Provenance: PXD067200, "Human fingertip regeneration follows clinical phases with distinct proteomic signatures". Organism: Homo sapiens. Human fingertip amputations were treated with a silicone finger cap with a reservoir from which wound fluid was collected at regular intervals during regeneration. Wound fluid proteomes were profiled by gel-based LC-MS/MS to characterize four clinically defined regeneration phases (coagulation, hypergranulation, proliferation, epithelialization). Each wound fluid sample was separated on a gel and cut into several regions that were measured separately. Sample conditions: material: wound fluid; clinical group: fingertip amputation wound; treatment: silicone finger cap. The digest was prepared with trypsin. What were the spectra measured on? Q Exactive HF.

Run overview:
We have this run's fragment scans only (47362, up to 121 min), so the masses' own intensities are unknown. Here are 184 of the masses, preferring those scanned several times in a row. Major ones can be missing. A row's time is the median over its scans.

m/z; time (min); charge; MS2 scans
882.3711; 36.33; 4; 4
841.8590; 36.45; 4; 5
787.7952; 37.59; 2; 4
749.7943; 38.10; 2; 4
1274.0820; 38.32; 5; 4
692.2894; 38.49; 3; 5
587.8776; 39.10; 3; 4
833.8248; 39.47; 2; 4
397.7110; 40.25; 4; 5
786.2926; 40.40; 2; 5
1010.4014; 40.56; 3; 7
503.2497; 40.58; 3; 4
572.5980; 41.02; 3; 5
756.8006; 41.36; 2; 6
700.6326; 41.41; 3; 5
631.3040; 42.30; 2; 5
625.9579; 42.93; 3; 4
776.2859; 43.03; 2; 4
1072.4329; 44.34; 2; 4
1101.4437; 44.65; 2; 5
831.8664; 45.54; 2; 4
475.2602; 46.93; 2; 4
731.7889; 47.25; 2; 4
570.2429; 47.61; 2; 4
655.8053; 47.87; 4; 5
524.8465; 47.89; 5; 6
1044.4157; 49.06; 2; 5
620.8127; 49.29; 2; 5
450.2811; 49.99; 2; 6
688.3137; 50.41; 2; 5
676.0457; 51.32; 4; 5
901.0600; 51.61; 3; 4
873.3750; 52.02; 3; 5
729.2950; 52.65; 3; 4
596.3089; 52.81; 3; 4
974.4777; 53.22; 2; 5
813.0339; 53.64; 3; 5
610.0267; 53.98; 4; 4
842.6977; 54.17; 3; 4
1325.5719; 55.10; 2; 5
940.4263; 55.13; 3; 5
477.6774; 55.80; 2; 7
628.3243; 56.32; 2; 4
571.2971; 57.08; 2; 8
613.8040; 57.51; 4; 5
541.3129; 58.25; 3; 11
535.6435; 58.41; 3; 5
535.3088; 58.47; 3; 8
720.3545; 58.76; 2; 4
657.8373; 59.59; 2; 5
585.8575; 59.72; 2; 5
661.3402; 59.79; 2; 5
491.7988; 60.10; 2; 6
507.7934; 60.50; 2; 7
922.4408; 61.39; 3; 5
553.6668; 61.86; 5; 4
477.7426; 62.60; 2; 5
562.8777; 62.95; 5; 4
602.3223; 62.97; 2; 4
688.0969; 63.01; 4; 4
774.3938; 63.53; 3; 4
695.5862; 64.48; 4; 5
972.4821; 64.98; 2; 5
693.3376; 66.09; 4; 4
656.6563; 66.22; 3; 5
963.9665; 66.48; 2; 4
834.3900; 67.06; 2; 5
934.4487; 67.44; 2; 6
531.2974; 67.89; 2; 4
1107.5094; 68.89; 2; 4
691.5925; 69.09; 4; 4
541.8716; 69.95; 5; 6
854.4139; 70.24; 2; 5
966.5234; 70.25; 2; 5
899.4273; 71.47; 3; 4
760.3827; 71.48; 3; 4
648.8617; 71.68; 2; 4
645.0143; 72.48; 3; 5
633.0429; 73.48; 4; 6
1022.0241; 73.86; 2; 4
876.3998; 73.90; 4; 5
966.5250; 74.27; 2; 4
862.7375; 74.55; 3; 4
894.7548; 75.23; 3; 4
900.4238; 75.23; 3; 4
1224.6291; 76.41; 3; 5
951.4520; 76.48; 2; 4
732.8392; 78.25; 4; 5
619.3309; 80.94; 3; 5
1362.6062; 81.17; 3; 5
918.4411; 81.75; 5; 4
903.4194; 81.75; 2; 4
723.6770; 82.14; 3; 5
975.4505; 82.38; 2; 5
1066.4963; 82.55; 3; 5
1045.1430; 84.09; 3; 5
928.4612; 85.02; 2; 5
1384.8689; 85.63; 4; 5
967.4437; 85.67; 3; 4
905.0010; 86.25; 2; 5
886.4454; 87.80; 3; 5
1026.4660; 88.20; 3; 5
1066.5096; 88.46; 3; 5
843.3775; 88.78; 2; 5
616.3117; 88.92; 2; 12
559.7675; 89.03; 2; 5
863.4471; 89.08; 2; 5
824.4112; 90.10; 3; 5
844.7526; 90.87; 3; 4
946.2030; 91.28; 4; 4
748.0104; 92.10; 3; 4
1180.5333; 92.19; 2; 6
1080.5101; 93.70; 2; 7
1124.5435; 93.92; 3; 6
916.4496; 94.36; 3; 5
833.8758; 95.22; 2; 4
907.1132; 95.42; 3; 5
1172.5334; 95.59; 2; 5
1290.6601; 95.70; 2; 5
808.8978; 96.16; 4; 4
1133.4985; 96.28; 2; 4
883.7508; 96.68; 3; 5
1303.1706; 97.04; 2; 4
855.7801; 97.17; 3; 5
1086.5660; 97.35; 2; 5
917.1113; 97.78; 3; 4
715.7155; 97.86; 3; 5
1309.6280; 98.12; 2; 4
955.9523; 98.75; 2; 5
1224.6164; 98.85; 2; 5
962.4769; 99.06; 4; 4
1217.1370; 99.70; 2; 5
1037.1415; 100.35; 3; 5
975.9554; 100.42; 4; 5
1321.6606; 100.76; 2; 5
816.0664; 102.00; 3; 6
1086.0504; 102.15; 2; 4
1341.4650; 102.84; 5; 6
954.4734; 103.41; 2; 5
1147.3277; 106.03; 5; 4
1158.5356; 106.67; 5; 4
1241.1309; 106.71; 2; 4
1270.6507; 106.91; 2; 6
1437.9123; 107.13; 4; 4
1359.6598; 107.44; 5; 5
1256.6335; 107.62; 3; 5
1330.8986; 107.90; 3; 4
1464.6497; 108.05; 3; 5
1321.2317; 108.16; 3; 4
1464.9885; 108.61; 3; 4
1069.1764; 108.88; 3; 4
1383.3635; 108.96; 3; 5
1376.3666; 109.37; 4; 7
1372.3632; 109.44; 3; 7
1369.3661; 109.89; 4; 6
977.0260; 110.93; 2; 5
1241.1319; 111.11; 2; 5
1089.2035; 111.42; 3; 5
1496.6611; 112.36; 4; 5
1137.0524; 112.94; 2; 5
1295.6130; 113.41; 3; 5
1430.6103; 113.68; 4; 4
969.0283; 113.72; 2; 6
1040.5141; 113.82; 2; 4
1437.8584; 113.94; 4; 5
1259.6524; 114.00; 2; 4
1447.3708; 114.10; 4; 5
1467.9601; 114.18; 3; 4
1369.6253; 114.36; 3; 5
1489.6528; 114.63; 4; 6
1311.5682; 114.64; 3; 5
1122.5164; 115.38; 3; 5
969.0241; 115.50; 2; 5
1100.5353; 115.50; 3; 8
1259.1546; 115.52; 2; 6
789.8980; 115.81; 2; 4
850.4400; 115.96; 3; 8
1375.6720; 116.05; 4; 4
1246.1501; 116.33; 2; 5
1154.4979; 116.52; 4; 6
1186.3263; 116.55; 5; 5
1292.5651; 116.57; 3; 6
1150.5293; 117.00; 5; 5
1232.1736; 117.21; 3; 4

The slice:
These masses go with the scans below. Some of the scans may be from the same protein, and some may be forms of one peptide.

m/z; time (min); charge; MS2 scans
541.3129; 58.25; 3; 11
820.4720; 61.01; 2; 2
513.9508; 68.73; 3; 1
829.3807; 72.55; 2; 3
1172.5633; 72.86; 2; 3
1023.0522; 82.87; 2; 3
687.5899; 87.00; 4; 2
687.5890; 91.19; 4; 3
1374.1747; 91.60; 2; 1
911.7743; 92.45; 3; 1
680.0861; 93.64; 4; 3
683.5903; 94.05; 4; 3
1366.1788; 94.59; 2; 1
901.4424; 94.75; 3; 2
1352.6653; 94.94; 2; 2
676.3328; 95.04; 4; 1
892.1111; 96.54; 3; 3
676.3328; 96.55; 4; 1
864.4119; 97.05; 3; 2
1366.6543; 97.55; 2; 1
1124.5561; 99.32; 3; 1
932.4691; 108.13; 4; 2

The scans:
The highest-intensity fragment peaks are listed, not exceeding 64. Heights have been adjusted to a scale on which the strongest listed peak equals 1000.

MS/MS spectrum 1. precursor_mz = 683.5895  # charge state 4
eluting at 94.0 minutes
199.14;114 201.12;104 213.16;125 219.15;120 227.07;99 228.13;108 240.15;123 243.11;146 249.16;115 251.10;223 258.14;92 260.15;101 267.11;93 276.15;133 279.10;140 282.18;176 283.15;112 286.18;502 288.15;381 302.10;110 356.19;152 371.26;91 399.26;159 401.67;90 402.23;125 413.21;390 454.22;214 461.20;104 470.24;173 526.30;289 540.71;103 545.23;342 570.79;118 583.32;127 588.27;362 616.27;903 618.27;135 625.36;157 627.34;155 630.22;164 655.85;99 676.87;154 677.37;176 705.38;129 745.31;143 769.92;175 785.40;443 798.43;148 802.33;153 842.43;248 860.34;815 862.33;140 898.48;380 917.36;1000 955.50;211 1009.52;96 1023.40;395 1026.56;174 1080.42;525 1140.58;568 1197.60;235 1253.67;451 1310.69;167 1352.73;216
Explained peaks: 276.15 [y2], 413.21 [y3], 526.30 [y4], 625.36 [y5], 785.40 [y6], 898.48 [y7], 1140.58 [y9], 570.79 [y9++], 1253.67 [y10], 627.34 [y10++], 1352.73 [y11], 676.87 [y11++], 769.92 [y13++], 288.15 [b2], 545.23 [b4], 616.27 [b5], 802.33 [b6], 401.67 [b6++], 917.36 [b7], 1080.42 [b8], 540.71 [b8++], 258.14 [y2-H2O], 260.15 [a2], 588.27 [a5], 199.14 [internal VV], 201.12 [internal LS], 213.16 [internal VL], 228.13 [internal LN], 243.11 [internal NQ], 251.10 [internal DY-CO], 267.11 [internal HE], 279.10 [internal DY], 286.18 [internal SVV], 302.10 [internal E[Carbamidomethyl]D], 356.19 [internal LNQ], 399.26 [internal LSVV], 630.22 [internal PC[Carbamidomethyl]AE[Carbamidomethyl]D], 677.37 [y11++ iso1]
Candidate: RMPC[Carbamidomethyl]AE[Carbamidomethyl]DYLSVVLNQLC[Carbamidomethyl]VLHEK, possible, 55%; alternatively RMPC[Carbamidomethyl]AED[Carbamidomethyl]YLSVVLNQLC[Carbamidomethyl]VLHEK, unlikely, 30%
Localization is not certain.

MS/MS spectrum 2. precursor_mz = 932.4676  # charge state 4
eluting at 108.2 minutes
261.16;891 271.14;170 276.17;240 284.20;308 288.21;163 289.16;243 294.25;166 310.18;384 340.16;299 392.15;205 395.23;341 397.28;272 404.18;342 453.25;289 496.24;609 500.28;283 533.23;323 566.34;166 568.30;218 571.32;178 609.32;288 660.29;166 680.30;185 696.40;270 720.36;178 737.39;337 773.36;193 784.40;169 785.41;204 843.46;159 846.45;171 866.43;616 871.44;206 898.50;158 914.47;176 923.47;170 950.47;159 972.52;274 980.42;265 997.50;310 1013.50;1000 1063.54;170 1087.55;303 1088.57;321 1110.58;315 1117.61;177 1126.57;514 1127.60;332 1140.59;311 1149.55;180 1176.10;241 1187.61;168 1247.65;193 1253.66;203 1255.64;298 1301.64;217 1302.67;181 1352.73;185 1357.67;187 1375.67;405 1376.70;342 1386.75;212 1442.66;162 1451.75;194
Explained peaks: 310.18 [y2], 496.24 [y4], 609.32 [y5], 737.39 [y6], 866.43 [y7], 1013.50 [y8], 1126.57 [y9], 1255.64 [y10], 1063.54 [y17++], 1176.10 [y19++], 784.40 [y19+++], 1247.65 [b10], 1376.70 [b11], 1357.67 [b22++], 997.50 [b24+++], 720.36 [y6-NH3], 340.16 [internal PQN], 392.15 [internal FDE], 453.25 [internal PQNL], 568.30 [internal PLVEE]
Candidate: [Carbamyl]-VFDEFKPLVEEPQNLIKQNC[Carbamidomethyl]ELFEQLGEYK, unlikely, 20%; alternatively VFDEFK[Carbamyl]PLVEEPQNLIKQNC[Carbamidomethyl]ELFEQLGEYK, unlikely, 15%
Localization is not certain.

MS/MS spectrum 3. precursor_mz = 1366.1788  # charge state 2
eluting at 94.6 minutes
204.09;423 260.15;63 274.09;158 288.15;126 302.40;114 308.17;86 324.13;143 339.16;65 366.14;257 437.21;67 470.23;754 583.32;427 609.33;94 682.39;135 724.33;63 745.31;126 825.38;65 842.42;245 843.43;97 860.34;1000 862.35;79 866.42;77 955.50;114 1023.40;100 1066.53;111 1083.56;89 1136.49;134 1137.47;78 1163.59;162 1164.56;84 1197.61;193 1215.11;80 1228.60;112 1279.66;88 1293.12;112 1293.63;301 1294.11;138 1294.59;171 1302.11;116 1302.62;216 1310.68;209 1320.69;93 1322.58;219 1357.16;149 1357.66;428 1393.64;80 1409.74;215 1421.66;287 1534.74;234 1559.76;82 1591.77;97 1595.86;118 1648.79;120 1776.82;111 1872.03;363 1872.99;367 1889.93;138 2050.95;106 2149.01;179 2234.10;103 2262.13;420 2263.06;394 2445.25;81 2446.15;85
Explained peaks: 470.23 [y3], 583.32 [y4], 682.39 [y5], 842.42 [y6], 955.50 [y7], 1083.56 [y8], 1197.61 [y9], 1310.68 [y10], 1409.74 [y11], 1595.86 [y13], 1872.03 [y15], 288.15 [b2], 745.31 [b6], 860.34 [b7], 1023.40 [b8], 1136.49 [b9], 1322.58 [b11], 1421.66 [b12], 1534.74 [b13], 1648.79 [b14], 1776.82 [b15], 1889.93 [b16], 2149.01 [b18], 2262.13 [b19], 1228.60 [b20++], 1293.12 [b21++], 825.38 [y6-NH3], 1066.53 [y8-NH3], 260.15 [a2], 1294.59 [a11], 2234.10 [a19], 1357.16 [precursor-H2O++], 1357.66 [precursor-NH3++], 308.17 [internal LH[Carbamidomethyl]], 324.13 [internal H[Carbamidomethyl]E], 437.21 [internal LH[Carbamidomethyl]E], 1293.63 [b21++ iso1]
Candidate: RMPC[Carbamidomethyl]AEDYLSVVLNQLC[Carbamidomethyl]VLH[Carbamidomethyl]EK, likely, 65%; alternatively RMPC[Carbamidomethyl]AEDYLSVVLNQLC[Carbamidomethyl]VLHE[Carbamidomethyl]K, unlikely, 5%
Localization is not certain.

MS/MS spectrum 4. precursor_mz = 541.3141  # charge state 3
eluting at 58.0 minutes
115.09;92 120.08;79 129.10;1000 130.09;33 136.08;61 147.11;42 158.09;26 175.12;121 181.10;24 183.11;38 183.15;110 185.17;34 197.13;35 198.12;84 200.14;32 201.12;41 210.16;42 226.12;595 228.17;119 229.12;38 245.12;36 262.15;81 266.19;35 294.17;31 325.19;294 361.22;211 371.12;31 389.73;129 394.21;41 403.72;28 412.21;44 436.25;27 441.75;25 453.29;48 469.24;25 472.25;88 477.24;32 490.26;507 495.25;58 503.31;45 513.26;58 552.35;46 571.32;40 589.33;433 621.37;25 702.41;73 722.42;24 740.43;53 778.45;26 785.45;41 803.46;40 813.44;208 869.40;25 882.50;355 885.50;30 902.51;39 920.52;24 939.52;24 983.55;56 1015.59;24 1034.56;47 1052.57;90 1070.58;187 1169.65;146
Explained peaks: nothing assigned
Candidate: unassigned

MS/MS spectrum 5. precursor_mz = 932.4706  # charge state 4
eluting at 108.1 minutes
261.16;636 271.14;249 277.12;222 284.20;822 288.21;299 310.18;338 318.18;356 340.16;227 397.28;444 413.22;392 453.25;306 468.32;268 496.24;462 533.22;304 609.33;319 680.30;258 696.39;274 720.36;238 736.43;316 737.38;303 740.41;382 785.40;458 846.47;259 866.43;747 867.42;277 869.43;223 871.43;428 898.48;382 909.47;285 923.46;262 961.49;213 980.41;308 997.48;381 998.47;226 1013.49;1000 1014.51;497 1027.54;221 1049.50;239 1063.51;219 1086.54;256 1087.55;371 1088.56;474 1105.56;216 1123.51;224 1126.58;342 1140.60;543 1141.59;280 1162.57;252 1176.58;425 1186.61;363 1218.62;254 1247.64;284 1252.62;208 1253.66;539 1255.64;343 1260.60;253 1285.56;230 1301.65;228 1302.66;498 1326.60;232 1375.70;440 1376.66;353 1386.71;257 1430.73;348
Explained peaks: 310.18 [y2], 496.24 [y4], 609.33 [y5], 737.38 [y6], 866.43 [y7], 1013.49 [y8], 1126.58 [y9], 1255.64 [y10], 1063.51 [y17++], 1247.64 [b10], 1376.66 [b11], 997.48 [b24+++], 720.36 [y6-NH3], 340.16 [internal PQN], 453.25 [internal PQNL]
Candidate: [Carbamyl]-VFDEFKPLVEEPQNLIKQNC[Carbamidomethyl]ELFEQLGEYK, unlikely, 20%; alternatively VFDEFK[Carbamyl]PLVEEPQNLIKQNC[Carbamidomethyl]ELFEQLGEYK, unlikely, 10%
Localization is not certain.

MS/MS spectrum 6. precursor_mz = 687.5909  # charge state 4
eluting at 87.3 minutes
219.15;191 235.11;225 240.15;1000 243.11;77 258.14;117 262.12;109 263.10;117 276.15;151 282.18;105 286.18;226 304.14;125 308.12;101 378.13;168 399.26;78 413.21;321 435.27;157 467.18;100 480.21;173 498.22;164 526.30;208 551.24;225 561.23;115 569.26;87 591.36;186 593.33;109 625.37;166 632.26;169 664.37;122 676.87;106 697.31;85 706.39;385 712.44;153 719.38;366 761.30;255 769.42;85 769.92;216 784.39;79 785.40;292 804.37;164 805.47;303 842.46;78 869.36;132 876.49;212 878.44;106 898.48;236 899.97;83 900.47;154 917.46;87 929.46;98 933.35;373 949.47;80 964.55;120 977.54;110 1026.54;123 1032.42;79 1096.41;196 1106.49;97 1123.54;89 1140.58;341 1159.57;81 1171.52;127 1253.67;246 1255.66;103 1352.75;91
Explained peaks: 276.15 [y2], 413.21 [y3], 526.30 [y4], 625.37 [y5], 785.40 [y6], 898.48 [y7], 1026.54 [y8], 1140.58 [y9], 1253.67 [y10], 1352.75 [y11], 676.87 [y11++], 769.92 [y13++], 304.14 [b2], 561.23 [b4], 632.26 [b5], 761.30 [b6], 933.35 [b7], 467.18 [b7++], 1096.41 [b8], 804.37 [b13++], 258.14 [y2-H2O], 1123.54 [y9-NH3], 240.15 [b2-CH4SO], 308.12 [b5-NH3++], 697.31 [b6-CH4SO], 869.36 [b7-CH4SO], 1032.42 [b8-CH4SO], 286.18 [internal SVV], 399.26 [internal LSVV]
Candidate: RM[Oxidation]PC[Carbamidomethyl]AED[Carbamidomethyl]YLSVVLNQLC[Carbamidomethyl]VLHEK, likely, 70%; alternatively RM[Oxidation]PC[Carbamidomethyl]AE[Carbamidomethyl]DYLSVVLNQLC[Carbamidomethyl]VLHEK, unlikely, 5%
Localization is not certain.

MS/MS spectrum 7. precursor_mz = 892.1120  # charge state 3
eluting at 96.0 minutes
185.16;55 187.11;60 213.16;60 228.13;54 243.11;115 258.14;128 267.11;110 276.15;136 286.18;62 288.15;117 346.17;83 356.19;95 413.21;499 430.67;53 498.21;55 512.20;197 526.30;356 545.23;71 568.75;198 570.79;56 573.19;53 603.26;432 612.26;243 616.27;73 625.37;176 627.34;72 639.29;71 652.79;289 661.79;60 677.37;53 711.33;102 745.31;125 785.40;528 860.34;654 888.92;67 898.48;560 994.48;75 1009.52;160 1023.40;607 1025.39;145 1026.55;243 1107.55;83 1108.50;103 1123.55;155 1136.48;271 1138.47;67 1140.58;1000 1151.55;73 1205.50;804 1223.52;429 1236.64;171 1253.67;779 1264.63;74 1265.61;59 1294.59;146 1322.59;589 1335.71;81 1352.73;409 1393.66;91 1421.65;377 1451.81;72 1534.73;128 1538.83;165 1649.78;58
Explained peaks: 276.15 [y2], 413.21 [y3], 526.30 [y4], 625.37 [y5], 785.40 [y6], 898.48 [y7], 1140.58 [y9], 570.79 [y9++], 1253.67 [y10], 627.34 [y10++], 1352.73 [y11], 1451.81 [y12], 1538.83 [y13], 288.15 [b2], 545.23 [b4], 616.27 [b5], 745.31 [b6], 860.34 [b7], 430.67 [b7++], 1023.40 [b8], 512.20 [b8++], 1136.48 [b9], 568.75 [b9++], 1223.52 [b10], 612.26 [b10++], 1322.59 [b11], 661.79 [b11++], 1421.65 [b12], 711.33 [b12++], 1534.73 [b13], 888.92 [b15++], 258.14 [y2-H2O], 1009.52 [y8-NH3], 1123.55 [y9-NH3], 1236.64 [y10-NH3], 1335.71 [y11-NH3], 1205.50 [b10-H2O], 603.26 [b10-H2O++], 652.79 [b11-H2O++], 1294.59 [a11], 1393.66 [a12], 185.16 [internal VL-CO], 187.11 [internal SV], 213.16 [internal VL], 228.13 [internal LN], 243.11 [internal NQ], 267.11 [internal HE], 286.18 [internal SVV], 356.19 [internal LNQ], 573.19 [internal PC[Carbamidomethyl]AED]
Candidate: RMPC[Carbamidomethyl]AEDYLSVVLNQLC[Carbamidomethyl]VLHEK, confident, 99%

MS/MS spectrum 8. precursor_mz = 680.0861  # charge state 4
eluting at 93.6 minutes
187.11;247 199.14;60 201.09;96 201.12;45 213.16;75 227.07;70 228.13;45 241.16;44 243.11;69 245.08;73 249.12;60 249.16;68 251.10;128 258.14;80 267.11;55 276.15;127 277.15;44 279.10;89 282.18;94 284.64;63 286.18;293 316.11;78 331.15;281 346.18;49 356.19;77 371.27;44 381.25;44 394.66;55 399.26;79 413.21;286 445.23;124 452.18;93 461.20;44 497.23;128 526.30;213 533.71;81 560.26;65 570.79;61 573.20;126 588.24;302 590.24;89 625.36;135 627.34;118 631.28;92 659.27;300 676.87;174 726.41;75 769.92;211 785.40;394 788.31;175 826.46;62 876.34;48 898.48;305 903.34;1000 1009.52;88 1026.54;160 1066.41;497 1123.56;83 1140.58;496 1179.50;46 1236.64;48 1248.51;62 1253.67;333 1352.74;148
Compared with scan 7, the neutral mass is about 43.00 Da heavier. Shared peaks include scan 7's y5, y6, y7, y9, y9++, y10, y10++ and y11. Moved by the same mass: that scan's b2 to 331.15, b4 to 588.24, b5 to 659.27, b6 to 788.31, b7 to 903.34.
Explained peaks: 276.15 [y2], 413.21 [y3], 526.30 [y4], 625.36 [y5], 785.40 [y6], 898.48 [y7], 1026.54 [y8], 1140.58 [y9], 570.79 [y9++], 1253.67 [y10], 627.34 [y10++], 1352.74 [y11], 676.87 [y11++], 726.41 [y12++], 769.92 [y13++], 826.46 [y14++], 331.15 [b2], 588.24 [b4], 659.27 [b5], 788.31 [b6], 394.66 [b6++], 903.34 [b7], 452.18 [b7++], 1066.41 [b8], 533.71 [b8++], 590.24 [b9++], 258.14 [y2-H2O], 1009.52 [y8-NH3], 1123.56 [y9-NH3], 1236.64 [y10-NH3], 1248.51 [b10-H2O], 631.28 [a5], 187.11 [internal SV], 199.14 [internal VV], 201.09 [internal AE], 201.12 [internal LS], 213.16 [internal VL], 227.07 [internal ED-H2O], 228.13 [internal LN], 243.11 [internal NQ], 245.08 [internal ED], 249.16 [internal YL-CO], 251.10 [internal DY-CO], 267.11 [internal HE], 277.15 [internal YL], 279.10 [internal DY], 286.18 [internal SVV], 316.11 [internal AED], 356.19 [internal LNQ], 399.26 [internal LSVV], 573.20 [internal PC[Carbamidomethyl]AED]
Candidate: [Carbamyl]-RMPC[Carbamidomethyl]AEDYLSVVLNQLC[Carbamidomethyl]VLHEK, likely, 65%

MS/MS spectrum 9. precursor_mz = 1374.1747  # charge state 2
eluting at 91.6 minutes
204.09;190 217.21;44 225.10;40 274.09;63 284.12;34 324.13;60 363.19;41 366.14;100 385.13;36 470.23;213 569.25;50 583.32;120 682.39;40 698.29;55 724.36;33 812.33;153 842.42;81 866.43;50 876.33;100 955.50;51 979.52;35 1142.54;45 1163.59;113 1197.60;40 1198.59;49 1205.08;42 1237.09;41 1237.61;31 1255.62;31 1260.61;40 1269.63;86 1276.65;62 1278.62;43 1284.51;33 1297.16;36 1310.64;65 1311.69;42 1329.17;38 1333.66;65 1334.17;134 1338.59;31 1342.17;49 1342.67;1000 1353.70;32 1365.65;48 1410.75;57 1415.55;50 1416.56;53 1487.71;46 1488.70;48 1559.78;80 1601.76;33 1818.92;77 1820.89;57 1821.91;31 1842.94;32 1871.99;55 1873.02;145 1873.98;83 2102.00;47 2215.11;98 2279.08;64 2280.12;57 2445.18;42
Explained peaks: 470.23 [y3], 583.32 [y4], 682.39 [y5], 842.42 [y6], 955.50 [y7], 1197.60 [y9], 1871.99 [y15], 876.33 [b7], 1338.59 [b11], 812.33 [b7-CH4SO], 1342.17 [precursor-CH4SO++], 1365.65 [precursor-NH3++]
Candidate: RM[Oxidation]PC[Carbamidomethyl]AEDYLSVVLNQLC[Carbamidomethyl]VLH[Carbamidomethyl]EK, unlikely, 25%; alternatively RM[Oxidation]PC[Carbamidomethyl]AEDYLSVVLNQLC[Carbamidomethyl]VLHE[Carbamidomethyl]K, unlikely, 15%
Localization is not certain.

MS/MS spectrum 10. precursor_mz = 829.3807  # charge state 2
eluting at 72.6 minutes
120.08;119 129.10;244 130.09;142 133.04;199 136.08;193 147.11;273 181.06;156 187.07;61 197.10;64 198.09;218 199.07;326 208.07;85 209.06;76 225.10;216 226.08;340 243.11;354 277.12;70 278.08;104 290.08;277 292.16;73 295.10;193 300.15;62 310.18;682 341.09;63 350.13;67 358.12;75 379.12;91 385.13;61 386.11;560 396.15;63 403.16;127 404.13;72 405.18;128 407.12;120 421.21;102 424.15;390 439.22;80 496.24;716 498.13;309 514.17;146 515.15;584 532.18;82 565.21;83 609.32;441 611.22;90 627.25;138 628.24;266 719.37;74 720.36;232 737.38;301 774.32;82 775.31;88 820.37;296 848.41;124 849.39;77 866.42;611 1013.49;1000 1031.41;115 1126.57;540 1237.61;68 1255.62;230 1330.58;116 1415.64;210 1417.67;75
Explained peaks: 147.11 [y1], 310.18 [y2], 439.22 [y3], 496.24 [y4], 609.32 [y5], 737.38 [y6], 866.42 [y7], 1013.49 [y8], 1126.57 [y9], 1255.62 [y10], 1415.64 [y11], 243.11 [b2], 532.18 [b4], 129.10 [y1-H2O], 130.09 [y1-NH3], 292.16 [y2-H2O], 421.21 [y3-H2O], 719.37 [y6-H2O], 720.36 [y6-NH3], 848.41 [y7-H2O], 849.39 [y7-NH3], 1237.61 [y10-H2O], 225.10 [b2-H2O], 226.08 [b2-NH3], 385.13 [b3-H2O], 386.11 [b3-NH3], 514.17 [b4-H2O], 515.15 [b4-NH3], 627.25 [b5-H2O], 628.24 [b5-NH3], 774.32 [b6-H2O], 1330.58 [b11-H2O], 820.37 [precursor-H2O++], 187.07 [internal GE], 277.12 [internal FE], 290.08 [internal C[Carbamidomethyl]E], 300.15 [internal LGE], 350.13 [internal GEY], 404.13 [internal NC[Carbamidomethyl]E], 405.18 [internal FEQ], 120.08 [immonium F], 133.04 [immonium C(cam)], 136.08 [immonium Y]
Candidate: QNC[Carbamidomethyl]ELFEQLGEYK, confident, 99%

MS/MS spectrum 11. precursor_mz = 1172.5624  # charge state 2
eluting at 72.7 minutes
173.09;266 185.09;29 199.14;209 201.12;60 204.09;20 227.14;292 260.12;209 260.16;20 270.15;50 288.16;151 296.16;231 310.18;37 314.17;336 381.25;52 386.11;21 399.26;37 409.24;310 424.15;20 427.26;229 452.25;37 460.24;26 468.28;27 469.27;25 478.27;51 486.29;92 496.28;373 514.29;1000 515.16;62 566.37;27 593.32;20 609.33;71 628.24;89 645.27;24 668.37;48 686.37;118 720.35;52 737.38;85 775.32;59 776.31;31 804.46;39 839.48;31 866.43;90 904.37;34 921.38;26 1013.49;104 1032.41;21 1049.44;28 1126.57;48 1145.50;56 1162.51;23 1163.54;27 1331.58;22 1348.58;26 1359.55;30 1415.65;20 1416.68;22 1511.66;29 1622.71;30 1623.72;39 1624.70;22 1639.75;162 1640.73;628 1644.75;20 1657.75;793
Explained peaks: 645.27 [b5], 921.38 [b7], 1049.44 [b8], 1162.51 [b9], 1348.58 [b11], 1511.66 [b12], 1639.75 [b13], 386.11 [b3-NH3], 515.16 [b4-NH3], 628.24 [b5-NH3], 775.32 [b6-NH3], 1032.41 [b8-NH3], 1145.50 [b9-NH3], 1622.71 [b13-NH3], 1623.72 [b13-NH3 iso1]
Candidate: QNC[Carbamidomethyl]ELFEQLGEYKFQNALL, probable, 85%

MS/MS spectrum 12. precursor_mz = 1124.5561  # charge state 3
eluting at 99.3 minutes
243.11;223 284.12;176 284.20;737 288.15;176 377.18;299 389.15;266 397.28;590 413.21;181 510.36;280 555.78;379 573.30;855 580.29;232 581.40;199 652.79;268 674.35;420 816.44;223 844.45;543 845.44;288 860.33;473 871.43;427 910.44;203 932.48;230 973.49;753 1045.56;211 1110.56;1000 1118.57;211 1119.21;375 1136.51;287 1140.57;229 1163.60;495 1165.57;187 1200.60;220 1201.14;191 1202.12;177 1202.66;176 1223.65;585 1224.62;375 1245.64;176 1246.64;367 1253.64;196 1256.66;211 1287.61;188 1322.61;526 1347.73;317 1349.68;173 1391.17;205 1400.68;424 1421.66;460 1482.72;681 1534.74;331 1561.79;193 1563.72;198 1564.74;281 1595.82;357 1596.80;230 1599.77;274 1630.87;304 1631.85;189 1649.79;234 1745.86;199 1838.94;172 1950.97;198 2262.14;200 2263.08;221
Against scan 7, the neutral mass is about 697.33 Da heavier. Recurring here: that scan's b2, b7, b9, b11, b12 and b13. Moved by the same mass: that scan's y2 to 973.49 (y8 here), y3 to 1110.56 (y9 here), y4 to 1223.65 (y10 here), y6 to 1482.72 (y12 here), y7 to 1595.82 (y13 here).
Explained peaks: 377.18 [y3], 573.30 [y5], 674.35 [y6], 844.45 [y7], 973.49 [y8], 1110.56 [y9], 555.78 [y9++], 1223.65 [y10], 1482.72 [y12], 1595.82 [y13], 1950.97 [y16], 1118.57 [y19++], 1256.66 [y21++], 288.15 [b2], 860.33 [b7], 1136.51 [b9], 1322.61 [b11], 1421.66 [b12], 1534.74 [b13], 2262.14 [b19], 1349.68 [b22++], 1599.77 [y27-NH3++], 652.79 [b11-H2O++], 1391.17 [b23-H2O++], 243.11 [internal NQ]
Candidate: RMPC[Carbamidomethyl]AEDYLSVVLNQLC[Carbamidomethyl]VLHEK[Acetyl]TPVSDR, probable, 90%

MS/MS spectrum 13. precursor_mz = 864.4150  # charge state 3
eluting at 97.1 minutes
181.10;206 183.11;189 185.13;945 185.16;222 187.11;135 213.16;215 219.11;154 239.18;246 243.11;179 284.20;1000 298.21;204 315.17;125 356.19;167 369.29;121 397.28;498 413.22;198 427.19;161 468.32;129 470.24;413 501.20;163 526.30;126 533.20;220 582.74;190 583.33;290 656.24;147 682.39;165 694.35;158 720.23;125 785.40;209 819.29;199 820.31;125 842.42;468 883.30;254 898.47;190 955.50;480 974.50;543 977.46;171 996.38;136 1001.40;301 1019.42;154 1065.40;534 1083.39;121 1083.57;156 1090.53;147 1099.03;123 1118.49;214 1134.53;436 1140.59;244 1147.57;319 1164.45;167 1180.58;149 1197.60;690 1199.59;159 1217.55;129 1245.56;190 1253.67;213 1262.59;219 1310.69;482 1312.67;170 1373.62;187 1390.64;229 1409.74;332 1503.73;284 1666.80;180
Explained peaks: 470.24 [y3], 682.39 [y5], 842.42 [y6], 955.50 [y7], 1083.57 [y8], 1197.60 [y9], 1310.69 [y10], 720.23 [b6], 883.30 [b7], 996.38 [b8], 315.17 [y2-H2O], 1180.58 [y9-NH3], 181.10 [b2-CH4SO], 656.24 [b6-CH4SO], 1019.42 [b9-CH4SO], 1065.40 [b9-H2O], 1217.55 [b11-CH4SO], 356.19 [internal LNQ]
Candidate: M[Oxidation]PC[Carbamidomethyl]AEDYLSVVLNQLC[Carbamidomethyl]VLHE[Carbamidomethyl]K, possible, 50%; alternatively M[Oxidation]PC[Carbamidomethyl]AEDYLSVVLNQLC[Carbamidomethyl]VLHEK[Carbamidomethyl], unlikely, 20%; alternatively M[Oxidation]PC[Carbamidomethyl]AEDYLSVVLNQLC[Carbamidomethyl]VLH[Carbamidomethyl]EK, unlikely, 5%
Localization is not certain.

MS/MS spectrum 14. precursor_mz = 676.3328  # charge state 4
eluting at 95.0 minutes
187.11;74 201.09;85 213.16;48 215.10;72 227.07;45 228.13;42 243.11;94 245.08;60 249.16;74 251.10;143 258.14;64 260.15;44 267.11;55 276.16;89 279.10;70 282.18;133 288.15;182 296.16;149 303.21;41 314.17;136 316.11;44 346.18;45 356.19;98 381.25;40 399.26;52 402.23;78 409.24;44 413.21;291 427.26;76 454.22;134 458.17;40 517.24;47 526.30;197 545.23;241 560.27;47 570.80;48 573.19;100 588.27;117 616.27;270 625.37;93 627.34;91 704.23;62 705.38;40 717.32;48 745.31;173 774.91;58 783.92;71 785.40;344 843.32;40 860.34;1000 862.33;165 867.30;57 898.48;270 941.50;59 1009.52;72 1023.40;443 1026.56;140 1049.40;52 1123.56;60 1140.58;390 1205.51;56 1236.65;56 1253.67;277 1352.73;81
Compared with scan 7, this peptide measures about 27.99 Da heavier. Recurring here: scan 7's y5, y6, y7, y9, y9++, y10, y10++ and y11.
Explained peaks: 276.16 [y2], 413.21 [y3], 526.30 [y4], 625.37 [y5], 785.40 [y6], 898.48 [y7], 1140.58 [y9], 570.80 [y9++], 1253.67 [y10], 627.34 [y10++], 1352.73 [y11], 783.92 [y13++], 288.15 [b2], 545.23 [b4], 616.27 [b5], 745.31 [b6], 860.34 [b7], 1023.40 [b8], 258.14 [y2-H2O], 1009.52 [y8-NH3], 1123.56 [y9-NH3], 774.91 [y13-H2O++], 843.32 [b7-NH3], 260.15 [a2], 517.24 [a4], 588.27 [a5], 717.32 [a6], 187.11 [internal S[Formyl]V-CO], 201.09 [internal AE], 213.16 [internal VL], 215.10 [internal S[Formyl]V], 227.07 [internal ED-H2O], 228.13 [internal LN], 243.11 [internal NQ], 245.08 [internal ED], 251.10 [internal DY-CO], 267.11 [internal HE], 279.10 [internal DY], 296.16 [internal S[Formyl]VV-H2O], 314.17 [internal S[Formyl]VV], 316.11 [internal AED], 356.19 [internal LNQ], 427.26 [internal LS[Formyl]VV], 458.17 [internal PC[Carbamidomethyl]AE], 573.19 [internal PC[Carbamidomethyl]AED]
Candidate: RMPC[Carbamidomethyl]AEDYLS[Formyl]VVLNQLC[Carbamidomethyl]VLHEK, likely, 80%

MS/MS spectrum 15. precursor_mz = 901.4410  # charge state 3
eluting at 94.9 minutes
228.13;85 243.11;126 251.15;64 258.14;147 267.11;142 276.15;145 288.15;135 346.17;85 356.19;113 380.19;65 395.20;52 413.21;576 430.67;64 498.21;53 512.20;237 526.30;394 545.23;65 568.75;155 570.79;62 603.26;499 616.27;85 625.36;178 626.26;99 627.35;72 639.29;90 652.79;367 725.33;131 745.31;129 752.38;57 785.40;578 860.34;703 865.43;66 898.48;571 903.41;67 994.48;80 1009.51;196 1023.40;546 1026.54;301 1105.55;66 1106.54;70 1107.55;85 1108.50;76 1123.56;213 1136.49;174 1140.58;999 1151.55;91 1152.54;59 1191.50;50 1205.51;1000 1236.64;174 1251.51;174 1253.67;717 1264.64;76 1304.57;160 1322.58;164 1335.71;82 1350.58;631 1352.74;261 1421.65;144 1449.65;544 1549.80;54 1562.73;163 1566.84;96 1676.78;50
Compared with scan 7, this peptide measures about 27.99 Da heavier. Shared peaks include scan 7's y4, y5, y6, y7, y9, y9++, y10 and y11. Moved by the same mass, divided by the ion's charge: that scan's b10 to 1251.51, b10++ to 626.26, b11 to 1350.58, b12 to 1449.65, b12++ to 725.33.
Explained peaks: 276.15 [y2], 413.21 [y3], 526.30 [y4], 625.36 [y5], 785.40 [y6], 898.48 [y7], 1026.54 [y8], 1140.58 [y9], 570.79 [y9++], 1253.67 [y10], 1352.74 [y11], 1566.84 [y13], 288.15 [b2], 545.23 [b4], 616.27 [b5], 745.31 [b6], 860.34 [b7], 430.67 [b7++], 1023.40 [b8], 512.20 [b8++], 1136.49 [b9], 568.75 [b9++], 1251.51 [b10], 626.26 [b10++], 1350.58 [b11], 1449.65 [b12], 725.33 [b12++], 1562.73 [b13], 1676.78 [b14], 258.14 [y2-H2O], 395.20 [y3-H2O], 1009.51 [y8-NH3], 1123.56 [y9-NH3], 1236.64 [y10-NH3], 1335.71 [y11-NH3], 1549.80 [y13-NH3], 1322.58 [a11], 1421.65 [a12], 228.13 [internal LN], 243.11 [internal NQ], 251.15 [internal LH], 267.11 [internal HE], 356.19 [internal LNQ], 380.19 [internal LHE]
Candidate: RMPC[Carbamidomethyl]AEDYLS[Formyl]VVLNQLC[Carbamidomethyl]VLHEK, probable, 90%

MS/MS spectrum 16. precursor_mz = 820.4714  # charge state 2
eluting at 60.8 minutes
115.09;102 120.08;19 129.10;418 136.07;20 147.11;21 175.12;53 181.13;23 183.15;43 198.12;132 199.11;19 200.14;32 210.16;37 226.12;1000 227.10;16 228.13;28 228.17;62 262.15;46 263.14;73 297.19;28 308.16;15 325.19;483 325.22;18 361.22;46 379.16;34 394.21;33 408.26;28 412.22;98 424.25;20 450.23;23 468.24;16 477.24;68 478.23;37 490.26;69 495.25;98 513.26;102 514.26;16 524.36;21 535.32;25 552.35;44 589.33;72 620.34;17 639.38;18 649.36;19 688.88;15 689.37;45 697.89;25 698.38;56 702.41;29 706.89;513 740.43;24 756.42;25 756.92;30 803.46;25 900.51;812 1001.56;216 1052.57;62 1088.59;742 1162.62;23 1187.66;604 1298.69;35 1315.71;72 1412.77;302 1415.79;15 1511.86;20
Explained peaks: 175.12 [y1], 262.15 [y2], 361.22 [y3], 490.26 [y4], 589.33 [y5], 702.41 [y6], 803.46 [y7], 900.51 [y8], 1001.56 [y9], 1088.59 [y10], 1187.66 [y11], 1315.71 [y12], 1412.77 [y13], 706.89 [y13++], 756.42 [y14++], 228.17 [b2], 325.22 [b3], 552.35 [b5], 639.38 [b6], 740.43 [b7], 1298.69 [y12-NH3], 649.36 [y12-H2O++], 698.38 [y13-NH3++], 210.16 [b2-H2O], 535.32 [b5-NH3], 524.36 [a5], 198.12 [internal PQ-CO], 199.11 [internal TP], 200.14 [internal QV-CO], 226.12 [internal PQ], 228.13 [internal QV], 325.19 [internal VPQ], 412.22 [internal PQVS], 424.25 [internal VPQV], 513.26 [internal PQVST], 756.92 [y14++ iso1]
Candidate: KVPQVSTPTLVEVSR, confident, 99%

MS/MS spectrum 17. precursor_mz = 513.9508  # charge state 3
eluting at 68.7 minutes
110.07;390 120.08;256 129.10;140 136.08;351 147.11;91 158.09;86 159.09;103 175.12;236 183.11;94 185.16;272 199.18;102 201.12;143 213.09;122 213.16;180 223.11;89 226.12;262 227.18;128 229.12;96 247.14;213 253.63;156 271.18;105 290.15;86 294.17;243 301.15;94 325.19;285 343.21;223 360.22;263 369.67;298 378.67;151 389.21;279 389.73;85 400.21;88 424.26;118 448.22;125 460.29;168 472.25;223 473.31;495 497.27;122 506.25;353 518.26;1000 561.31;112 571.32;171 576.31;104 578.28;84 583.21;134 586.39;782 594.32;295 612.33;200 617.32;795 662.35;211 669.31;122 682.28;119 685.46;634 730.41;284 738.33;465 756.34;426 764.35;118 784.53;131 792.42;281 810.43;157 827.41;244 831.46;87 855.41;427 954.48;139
Explained peaks: 175.12 [y1], 290.15 [y2], 389.21 [y3], 518.26 [y4], 617.32 [y5], 730.41 [y6], 831.46 [y7], 325.19 [b3], 424.26 [b4], 612.33 [b6], 810.43 [b8], 158.09 [y1-NH3], 594.32 [b6-H2O], 792.42 [b8-H2O]
Candidate: VPQVSTPTLVEVS[Formyl]R, probable, 90%

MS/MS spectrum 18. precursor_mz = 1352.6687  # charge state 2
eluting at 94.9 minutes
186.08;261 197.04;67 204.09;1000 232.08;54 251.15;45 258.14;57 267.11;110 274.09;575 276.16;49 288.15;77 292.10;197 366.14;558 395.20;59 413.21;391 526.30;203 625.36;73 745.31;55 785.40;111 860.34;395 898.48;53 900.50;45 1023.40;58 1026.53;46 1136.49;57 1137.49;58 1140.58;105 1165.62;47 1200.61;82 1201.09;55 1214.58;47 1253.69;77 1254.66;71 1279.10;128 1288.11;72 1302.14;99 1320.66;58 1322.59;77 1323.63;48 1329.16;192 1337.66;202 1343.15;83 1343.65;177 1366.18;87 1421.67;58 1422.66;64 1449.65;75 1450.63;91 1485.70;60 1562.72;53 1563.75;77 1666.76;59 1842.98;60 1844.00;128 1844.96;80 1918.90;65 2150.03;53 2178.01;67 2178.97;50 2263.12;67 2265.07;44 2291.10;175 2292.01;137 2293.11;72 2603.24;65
Explained peaks: 276.16 [y2], 413.21 [y3], 526.30 [y4], 625.36 [y5], 785.40 [y6], 898.48 [y7], 1026.53 [y8], 1140.58 [y9], 1253.69 [y10], 1201.09 [y20++], 258.14 [y2-H2O], 395.20 [y3-H2O], 1320.66 [precursor-CH4SO++], 1343.65 [precursor-H2O++]
Candidate: RM[Oxidation]PC[Carbamidomethyl]AE[Methyl]DYLSVVLNQLC[Carbamidomethyl]VLHEK, unlikely, 20%; alternatively RM[Oxidation]PC[Carbamidomethyl]AED[Methyl]YLSVVLNQLC[Carbamidomethyl]VLHEK, unlikely, 10%; alternatively R[Methyl]M[Oxidation]PC[Carbamidomethyl]AEDYLSVVLNQLC[Carbamidomethyl]VLHEK, unlikely, 5%
Localization is not certain.

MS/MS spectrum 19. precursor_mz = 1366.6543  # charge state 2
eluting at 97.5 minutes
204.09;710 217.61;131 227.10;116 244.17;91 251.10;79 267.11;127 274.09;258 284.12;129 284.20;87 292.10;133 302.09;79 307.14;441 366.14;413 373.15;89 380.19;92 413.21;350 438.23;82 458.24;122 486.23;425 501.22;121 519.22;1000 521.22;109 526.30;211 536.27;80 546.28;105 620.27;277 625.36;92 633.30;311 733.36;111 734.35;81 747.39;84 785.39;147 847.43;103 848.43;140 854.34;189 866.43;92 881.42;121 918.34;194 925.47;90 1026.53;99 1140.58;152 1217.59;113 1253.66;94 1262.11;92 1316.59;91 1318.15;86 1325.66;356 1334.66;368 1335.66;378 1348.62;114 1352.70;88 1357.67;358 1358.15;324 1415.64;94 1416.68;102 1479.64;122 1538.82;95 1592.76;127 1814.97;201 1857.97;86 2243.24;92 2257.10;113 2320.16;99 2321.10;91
Explained peaks: 413.21 [y3], 526.30 [y4], 625.36 [y5], 785.39 [y6], 1026.53 [y8], 1140.58 [y9], 1253.66 [y10], 1538.82 [y13], 1814.97 [y15], 918.34 [b7], 1479.64 [b12], 1592.76 [b13], 854.34 [b7-CH4SO], 1316.59 [b11-CH4SO], 1334.66 [precursor-CH4SO++], 1357.67 [precursor-H2O++], 1358.15 [precursor-NH3++], 380.19 [internal LHE], 521.22 [internal EDYL]
Candidate: [Acetyl]-RM[Oxidation]PC[Carbamidomethyl]AEDYLSVVLNQLC[Carbamidomethyl]VLHEK, unlikely, 35%

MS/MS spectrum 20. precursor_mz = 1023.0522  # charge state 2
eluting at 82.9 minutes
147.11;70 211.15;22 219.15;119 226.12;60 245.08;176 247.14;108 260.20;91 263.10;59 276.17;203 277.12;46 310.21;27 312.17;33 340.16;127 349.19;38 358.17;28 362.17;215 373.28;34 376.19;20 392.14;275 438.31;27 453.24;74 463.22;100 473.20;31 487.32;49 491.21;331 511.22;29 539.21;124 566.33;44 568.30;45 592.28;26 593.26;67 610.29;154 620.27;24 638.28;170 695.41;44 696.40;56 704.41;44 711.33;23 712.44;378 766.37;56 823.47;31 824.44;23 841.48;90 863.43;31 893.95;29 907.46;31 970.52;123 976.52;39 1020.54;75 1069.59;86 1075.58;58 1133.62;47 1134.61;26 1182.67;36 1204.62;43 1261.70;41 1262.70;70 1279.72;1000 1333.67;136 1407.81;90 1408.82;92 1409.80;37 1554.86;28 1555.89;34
Explained peaks: 147.11 [y1], 260.20 [y2], 373.28 [y3], 487.32 [y4], 712.44 [y6], 841.48 [y7], 970.52 [y8], 1069.59 [y9], 1182.67 [y10], 1279.72 [y11], 1407.81 [y12], 704.41 [y12++], 247.14 [b2], 362.17 [b3], 491.21 [b4], 638.28 [b5], 766.37 [b6], 863.43 [b7], 976.52 [b8], 1075.58 [b9], 1204.62 [b10], 1333.67 [b11], 695.41 [y6-NH3], 823.47 [y7-H2O], 824.44 [y7-NH3], 1261.70 [y11-H2O], 1262.70 [y11-NH3], 473.20 [b4-H2O], 620.27 [b5-H2O], 219.15 [a2], 463.22 [a4], 610.29 [a5], 211.15 [internal PL], 226.12 [internal PQ], 245.08 [internal DE], 263.10 [internal FD], 276.17 [internal FK], 277.12 [internal EF], 310.21 [internal PLV], 340.16 [internal PQN], 392.14 [internal FDE], 438.31 [internal KPLV], 453.24 [internal PQNL], 539.21 [internal FDEF], 568.30 [internal PLVEE], 1408.82 [y12 iso1]
Candidate: VFDEFKPLVEEPQNLIK, confident, 99%

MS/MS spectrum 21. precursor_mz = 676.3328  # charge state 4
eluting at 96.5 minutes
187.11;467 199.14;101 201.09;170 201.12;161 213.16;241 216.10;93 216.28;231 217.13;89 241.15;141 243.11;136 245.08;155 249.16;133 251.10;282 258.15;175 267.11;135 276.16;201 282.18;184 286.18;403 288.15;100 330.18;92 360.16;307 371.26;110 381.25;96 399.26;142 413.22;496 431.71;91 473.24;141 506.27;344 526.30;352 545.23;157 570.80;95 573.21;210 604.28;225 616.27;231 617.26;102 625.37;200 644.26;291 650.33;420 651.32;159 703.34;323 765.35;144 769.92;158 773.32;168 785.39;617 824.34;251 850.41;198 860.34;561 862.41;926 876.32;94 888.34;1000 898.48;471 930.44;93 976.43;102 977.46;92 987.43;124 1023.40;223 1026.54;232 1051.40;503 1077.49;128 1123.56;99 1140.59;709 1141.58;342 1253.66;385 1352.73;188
Explained peaks: 276.16 [y2], 413.22 [y3], 526.30 [y4], 625.37 [y5], 785.39 [y6], 898.48 [y7], 1026.54 [y8], 1140.59 [y9], 570.80 [y9++], 1253.66 [y10], 1352.73 [y11], 769.92 [y13++], 644.26 [b5], 773.32 [b6], 888.34 [b7], 1051.40 [b8], 258.15 [y2-H2O], 1123.56 [y9-NH3], 617.26 [b10-H2O++], 288.15 [a2], 616.27 [a5], 860.34 [a7], 1023.40 [a8], 187.11 [internal SV], 199.14 [internal VV], 201.09 [internal AE], 201.12 [internal LS], 213.16 [internal VL], 243.11 [internal NQ], 245.08 [internal ED], 267.11 [internal HE], 286.18 [internal SVV], 399.26 [internal LSVV]
Candidate: [Formyl]-RMPC[Carbamidomethyl]AEDYLSVVLNQLC[Carbamidomethyl]VLHEK, unlikely, 15%; alternatively RMPC[Carbamidomethyl]AEDYLS[Formyl]VVLNQLC[Carbamidomethyl]VLHEK, unlikely, 15%
Localization is not certain.

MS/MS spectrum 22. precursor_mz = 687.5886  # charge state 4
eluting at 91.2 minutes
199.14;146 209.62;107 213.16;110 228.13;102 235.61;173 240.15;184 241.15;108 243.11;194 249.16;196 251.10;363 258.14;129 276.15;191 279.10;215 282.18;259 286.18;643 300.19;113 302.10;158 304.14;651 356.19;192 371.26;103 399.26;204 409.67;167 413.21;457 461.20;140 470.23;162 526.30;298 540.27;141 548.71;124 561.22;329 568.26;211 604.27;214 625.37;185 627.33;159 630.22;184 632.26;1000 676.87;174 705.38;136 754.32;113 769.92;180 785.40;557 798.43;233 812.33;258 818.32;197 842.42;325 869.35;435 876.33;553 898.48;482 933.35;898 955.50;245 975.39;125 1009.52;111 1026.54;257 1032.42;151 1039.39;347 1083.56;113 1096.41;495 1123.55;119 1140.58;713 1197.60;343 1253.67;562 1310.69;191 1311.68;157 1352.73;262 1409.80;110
Compared with scan 7, this peptide measures about 73.01 Da heavier. Recurring here: scan 7's y4, y5, y6, y7, y9, y10, y10++ and y11. Shifted by that mass, divided by the ion's charge: scan 7's b6 to 818.32, b7 to 933.35, b8 to 1096.41, b8++ to 548.71.
Explained peaks: 276.15 [y2], 413.21 [y3], 526.30 [y4], 625.37 [y5], 785.40 [y6], 898.48 [y7], 1026.54 [y8], 1140.58 [y9], 1253.67 [y10], 627.33 [y10++], 1352.73 [y11], 676.87 [y11++], 769.92 [y13++], 304.14 [b2], 561.22 [b4], 632.26 [b5], 818.32 [b6], 409.67 [b6++], 933.35 [b7], 1096.41 [b8], 548.71 [b8++], 258.14 [y2-H2O], 1009.52 [y8-NH3], 1123.55 [y9-NH3], 240.15 [b2-CH4SO], 568.26 [b5-CH4SO], 869.35 [b7-CH4SO], 1032.42 [b8-CH4SO], 604.27 [a5], 199.14 [internal VV], 213.16 [internal VL], 228.13 [internal LN], 243.11 [internal NQ], 251.10 [internal DY-CO], 279.10 [internal DY], 282.18 [internal LSV-H2O], 286.18 [internal SVV], 300.19 [internal LSV], 302.10 [internal E[Carbamidomethyl]D], 356.19 [internal LNQ], 399.26 [internal LSVV], 630.22 [internal PC[Carbamidomethyl]AE[Carbamidomethyl]D]
Candidate: RM[Oxidation]PC[Carbamidomethyl]AE[Carbamidomethyl]DYLSVVLNQLC[Carbamidomethyl]VLHEK, probable, 90%

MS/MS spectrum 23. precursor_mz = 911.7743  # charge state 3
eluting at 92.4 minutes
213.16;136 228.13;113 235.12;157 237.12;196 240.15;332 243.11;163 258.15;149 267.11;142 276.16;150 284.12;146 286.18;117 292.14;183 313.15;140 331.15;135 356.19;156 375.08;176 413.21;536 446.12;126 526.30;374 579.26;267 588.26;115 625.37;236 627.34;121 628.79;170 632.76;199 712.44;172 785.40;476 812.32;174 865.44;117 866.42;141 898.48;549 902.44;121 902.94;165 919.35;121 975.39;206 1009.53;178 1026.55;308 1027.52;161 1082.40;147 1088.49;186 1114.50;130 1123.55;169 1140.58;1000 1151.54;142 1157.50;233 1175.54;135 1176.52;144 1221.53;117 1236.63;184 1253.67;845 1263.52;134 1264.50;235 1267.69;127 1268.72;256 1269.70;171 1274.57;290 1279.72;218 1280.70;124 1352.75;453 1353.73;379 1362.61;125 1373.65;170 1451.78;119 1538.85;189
Against scan 22, this peptide measures about 14.02 Da lighter. Recurring here: that scan's y5, y6, y7, y8, y9, y10, y10++ and y11. Moved by the same mass: that scan's b7 to 919.35, b8 to 1082.40.
Explained peaks: 276.16 [y2], 413.21 [y3], 526.30 [y4], 625.37 [y5], 785.40 [y6], 898.48 [y7], 1026.55 [y8], 1140.58 [y9], 1253.67 [y10], 627.34 [y10++], 1352.75 [y11], 1451.78 [y12], 1538.85 [y13], 919.35 [b7], 1082.40 [b8], 258.15 [y2-H2O], 1009.53 [y8-NH3], 1123.55 [y9-NH3], 1236.63 [y10-NH3], 1264.50 [b10-H2O], 632.76 [b10-H2O++], 213.16 [internal VL], 228.13 [internal LN], 243.11 [internal NQ], 267.11 [internal HE], 286.18 [internal SVV], 356.19 [internal LNQ]
Candidate: [Carbamyl]-RM[Oxidation]PC[Carbamidomethyl]AEDYLSVVLNQLC[Carbamidomethyl]VLHEK, likely, 65%; alternatively [Carbamyl]-RMP[Oxidation]C[Carbamidomethyl]AEDYLSVVLNQLC[Carbamidomethyl]VLHEK, unlikely, 20%
Localization is not certain.

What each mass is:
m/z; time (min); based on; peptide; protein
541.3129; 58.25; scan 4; unlabelled; -
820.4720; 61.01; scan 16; KVPQVSTPTLVEVSR; ALB
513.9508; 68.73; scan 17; VPQVSTPTLVEVS[Formyl]R; ALB
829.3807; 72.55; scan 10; QNC[Carbamidomethyl]ELFEQLGEYK; ALB
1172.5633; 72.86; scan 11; QNC[Carbamidomethyl]ELFEQLGEYKFQNALL; ALB
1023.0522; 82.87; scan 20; VFDEFKPLVEEPQNLIK; ALB
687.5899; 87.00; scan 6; RM[Oxidation]PC[Carbamidomethyl]AED[Carbamidomethyl]YLSVVLNQLC[Carbamidomethyl]VLHEK (uncertain); ALB, if the peptide is right
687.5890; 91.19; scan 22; RM[Oxidation]PC[Carbamidomethyl]AE[Carbamidomethyl]DYLSVVLNQLC[Carbamidomethyl]VLHEK; ALB
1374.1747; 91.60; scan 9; RM[Oxidation]PC[Carbamidomethyl]AEDYLSVVLNQLC[Carbamidomethyl]VLH[Carbamidomethyl]EK (only a guess); ALB, if the peptide is right
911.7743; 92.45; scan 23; [Carbamyl]-RM[Oxidation]PC[Carbamidomethyl]AEDYLSVVLNQLC[Carbamidomethyl]VLHEK (site uncertain); ALB
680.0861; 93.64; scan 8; [Carbamyl]-RMPC[Carbamidomethyl]AEDYLSVVLNQLC[Carbamidomethyl]VLHEK (uncertain); ALB, if the peptide is right
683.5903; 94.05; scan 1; RMPC[Carbamidomethyl]AE[Carbamidomethyl]DYLSVVLNQLC[Carbamidomethyl]VLHEK (site uncertain); ALB
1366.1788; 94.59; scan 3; RMPC[Carbamidomethyl]AEDYLSVVLNQLC[Carbamidomethyl]VLH[Carbamidomethyl]EK (uncertain); ALB, if the peptide is right
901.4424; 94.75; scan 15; RMPC[Carbamidomethyl]AEDYLS[Formyl]VVLNQLC[Carbamidomethyl]VLHEK; ALB
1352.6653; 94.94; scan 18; RM[Oxidation]PC[Carbamidomethyl]AE[Methyl]DYLSVVLNQLC[Carbamidomethyl]VLHEK (only a guess); ALB, if the peptide is right
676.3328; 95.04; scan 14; RMPC[Carbamidomethyl]AEDYLS[Formyl]VVLNQLC[Carbamidomethyl]VLHEK (uncertain); ALB, if the peptide is right
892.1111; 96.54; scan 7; RMPC[Carbamidomethyl]AEDYLSVVLNQLC[Carbamidomethyl]VLHEK; ALB
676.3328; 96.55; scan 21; [Formyl]-RMPC[Carbamidomethyl]AEDYLSVVLNQLC[Carbamidomethyl]VLHEK (only a guess); ALB, if the peptide is right
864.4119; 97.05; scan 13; M[Oxidation]PC[Carbamidomethyl]AEDYLSVVLNQLC[Carbamidomethyl]VLHE[Carbamidomethyl]K (only a guess); ALB, if the peptide is right
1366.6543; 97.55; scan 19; [Acetyl]-RM[Oxidation]PC[Carbamidomethyl]AEDYLSVVLNQLC[Carbamidomethyl]VLHEK (only a guess); ALB, if the peptide is right
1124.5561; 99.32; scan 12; RMPC[Carbamidomethyl]AEDYLSVVLNQLC[Carbamidomethyl]VLHEK[Acetyl]TPVSDR; ALB
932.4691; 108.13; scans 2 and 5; [Carbamyl]-VFDEFKPLVEEPQNLIKQNC[Carbamidomethyl]ELFEQLGEYK (only a guess); ALB, if the peptide is right

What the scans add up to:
- Scans 1, 7, 10, 11, 12, 15, 16, 17, 20, 22 and 23: 7 peptides of Albumin (ALB, P02768). These scans cover residues 397-432, 438-452 and 469-496 of its 609 residues. Scans 2, 3, 5, 6, 8, 9, 13, 14, 18, 19 and 21 may belong here too.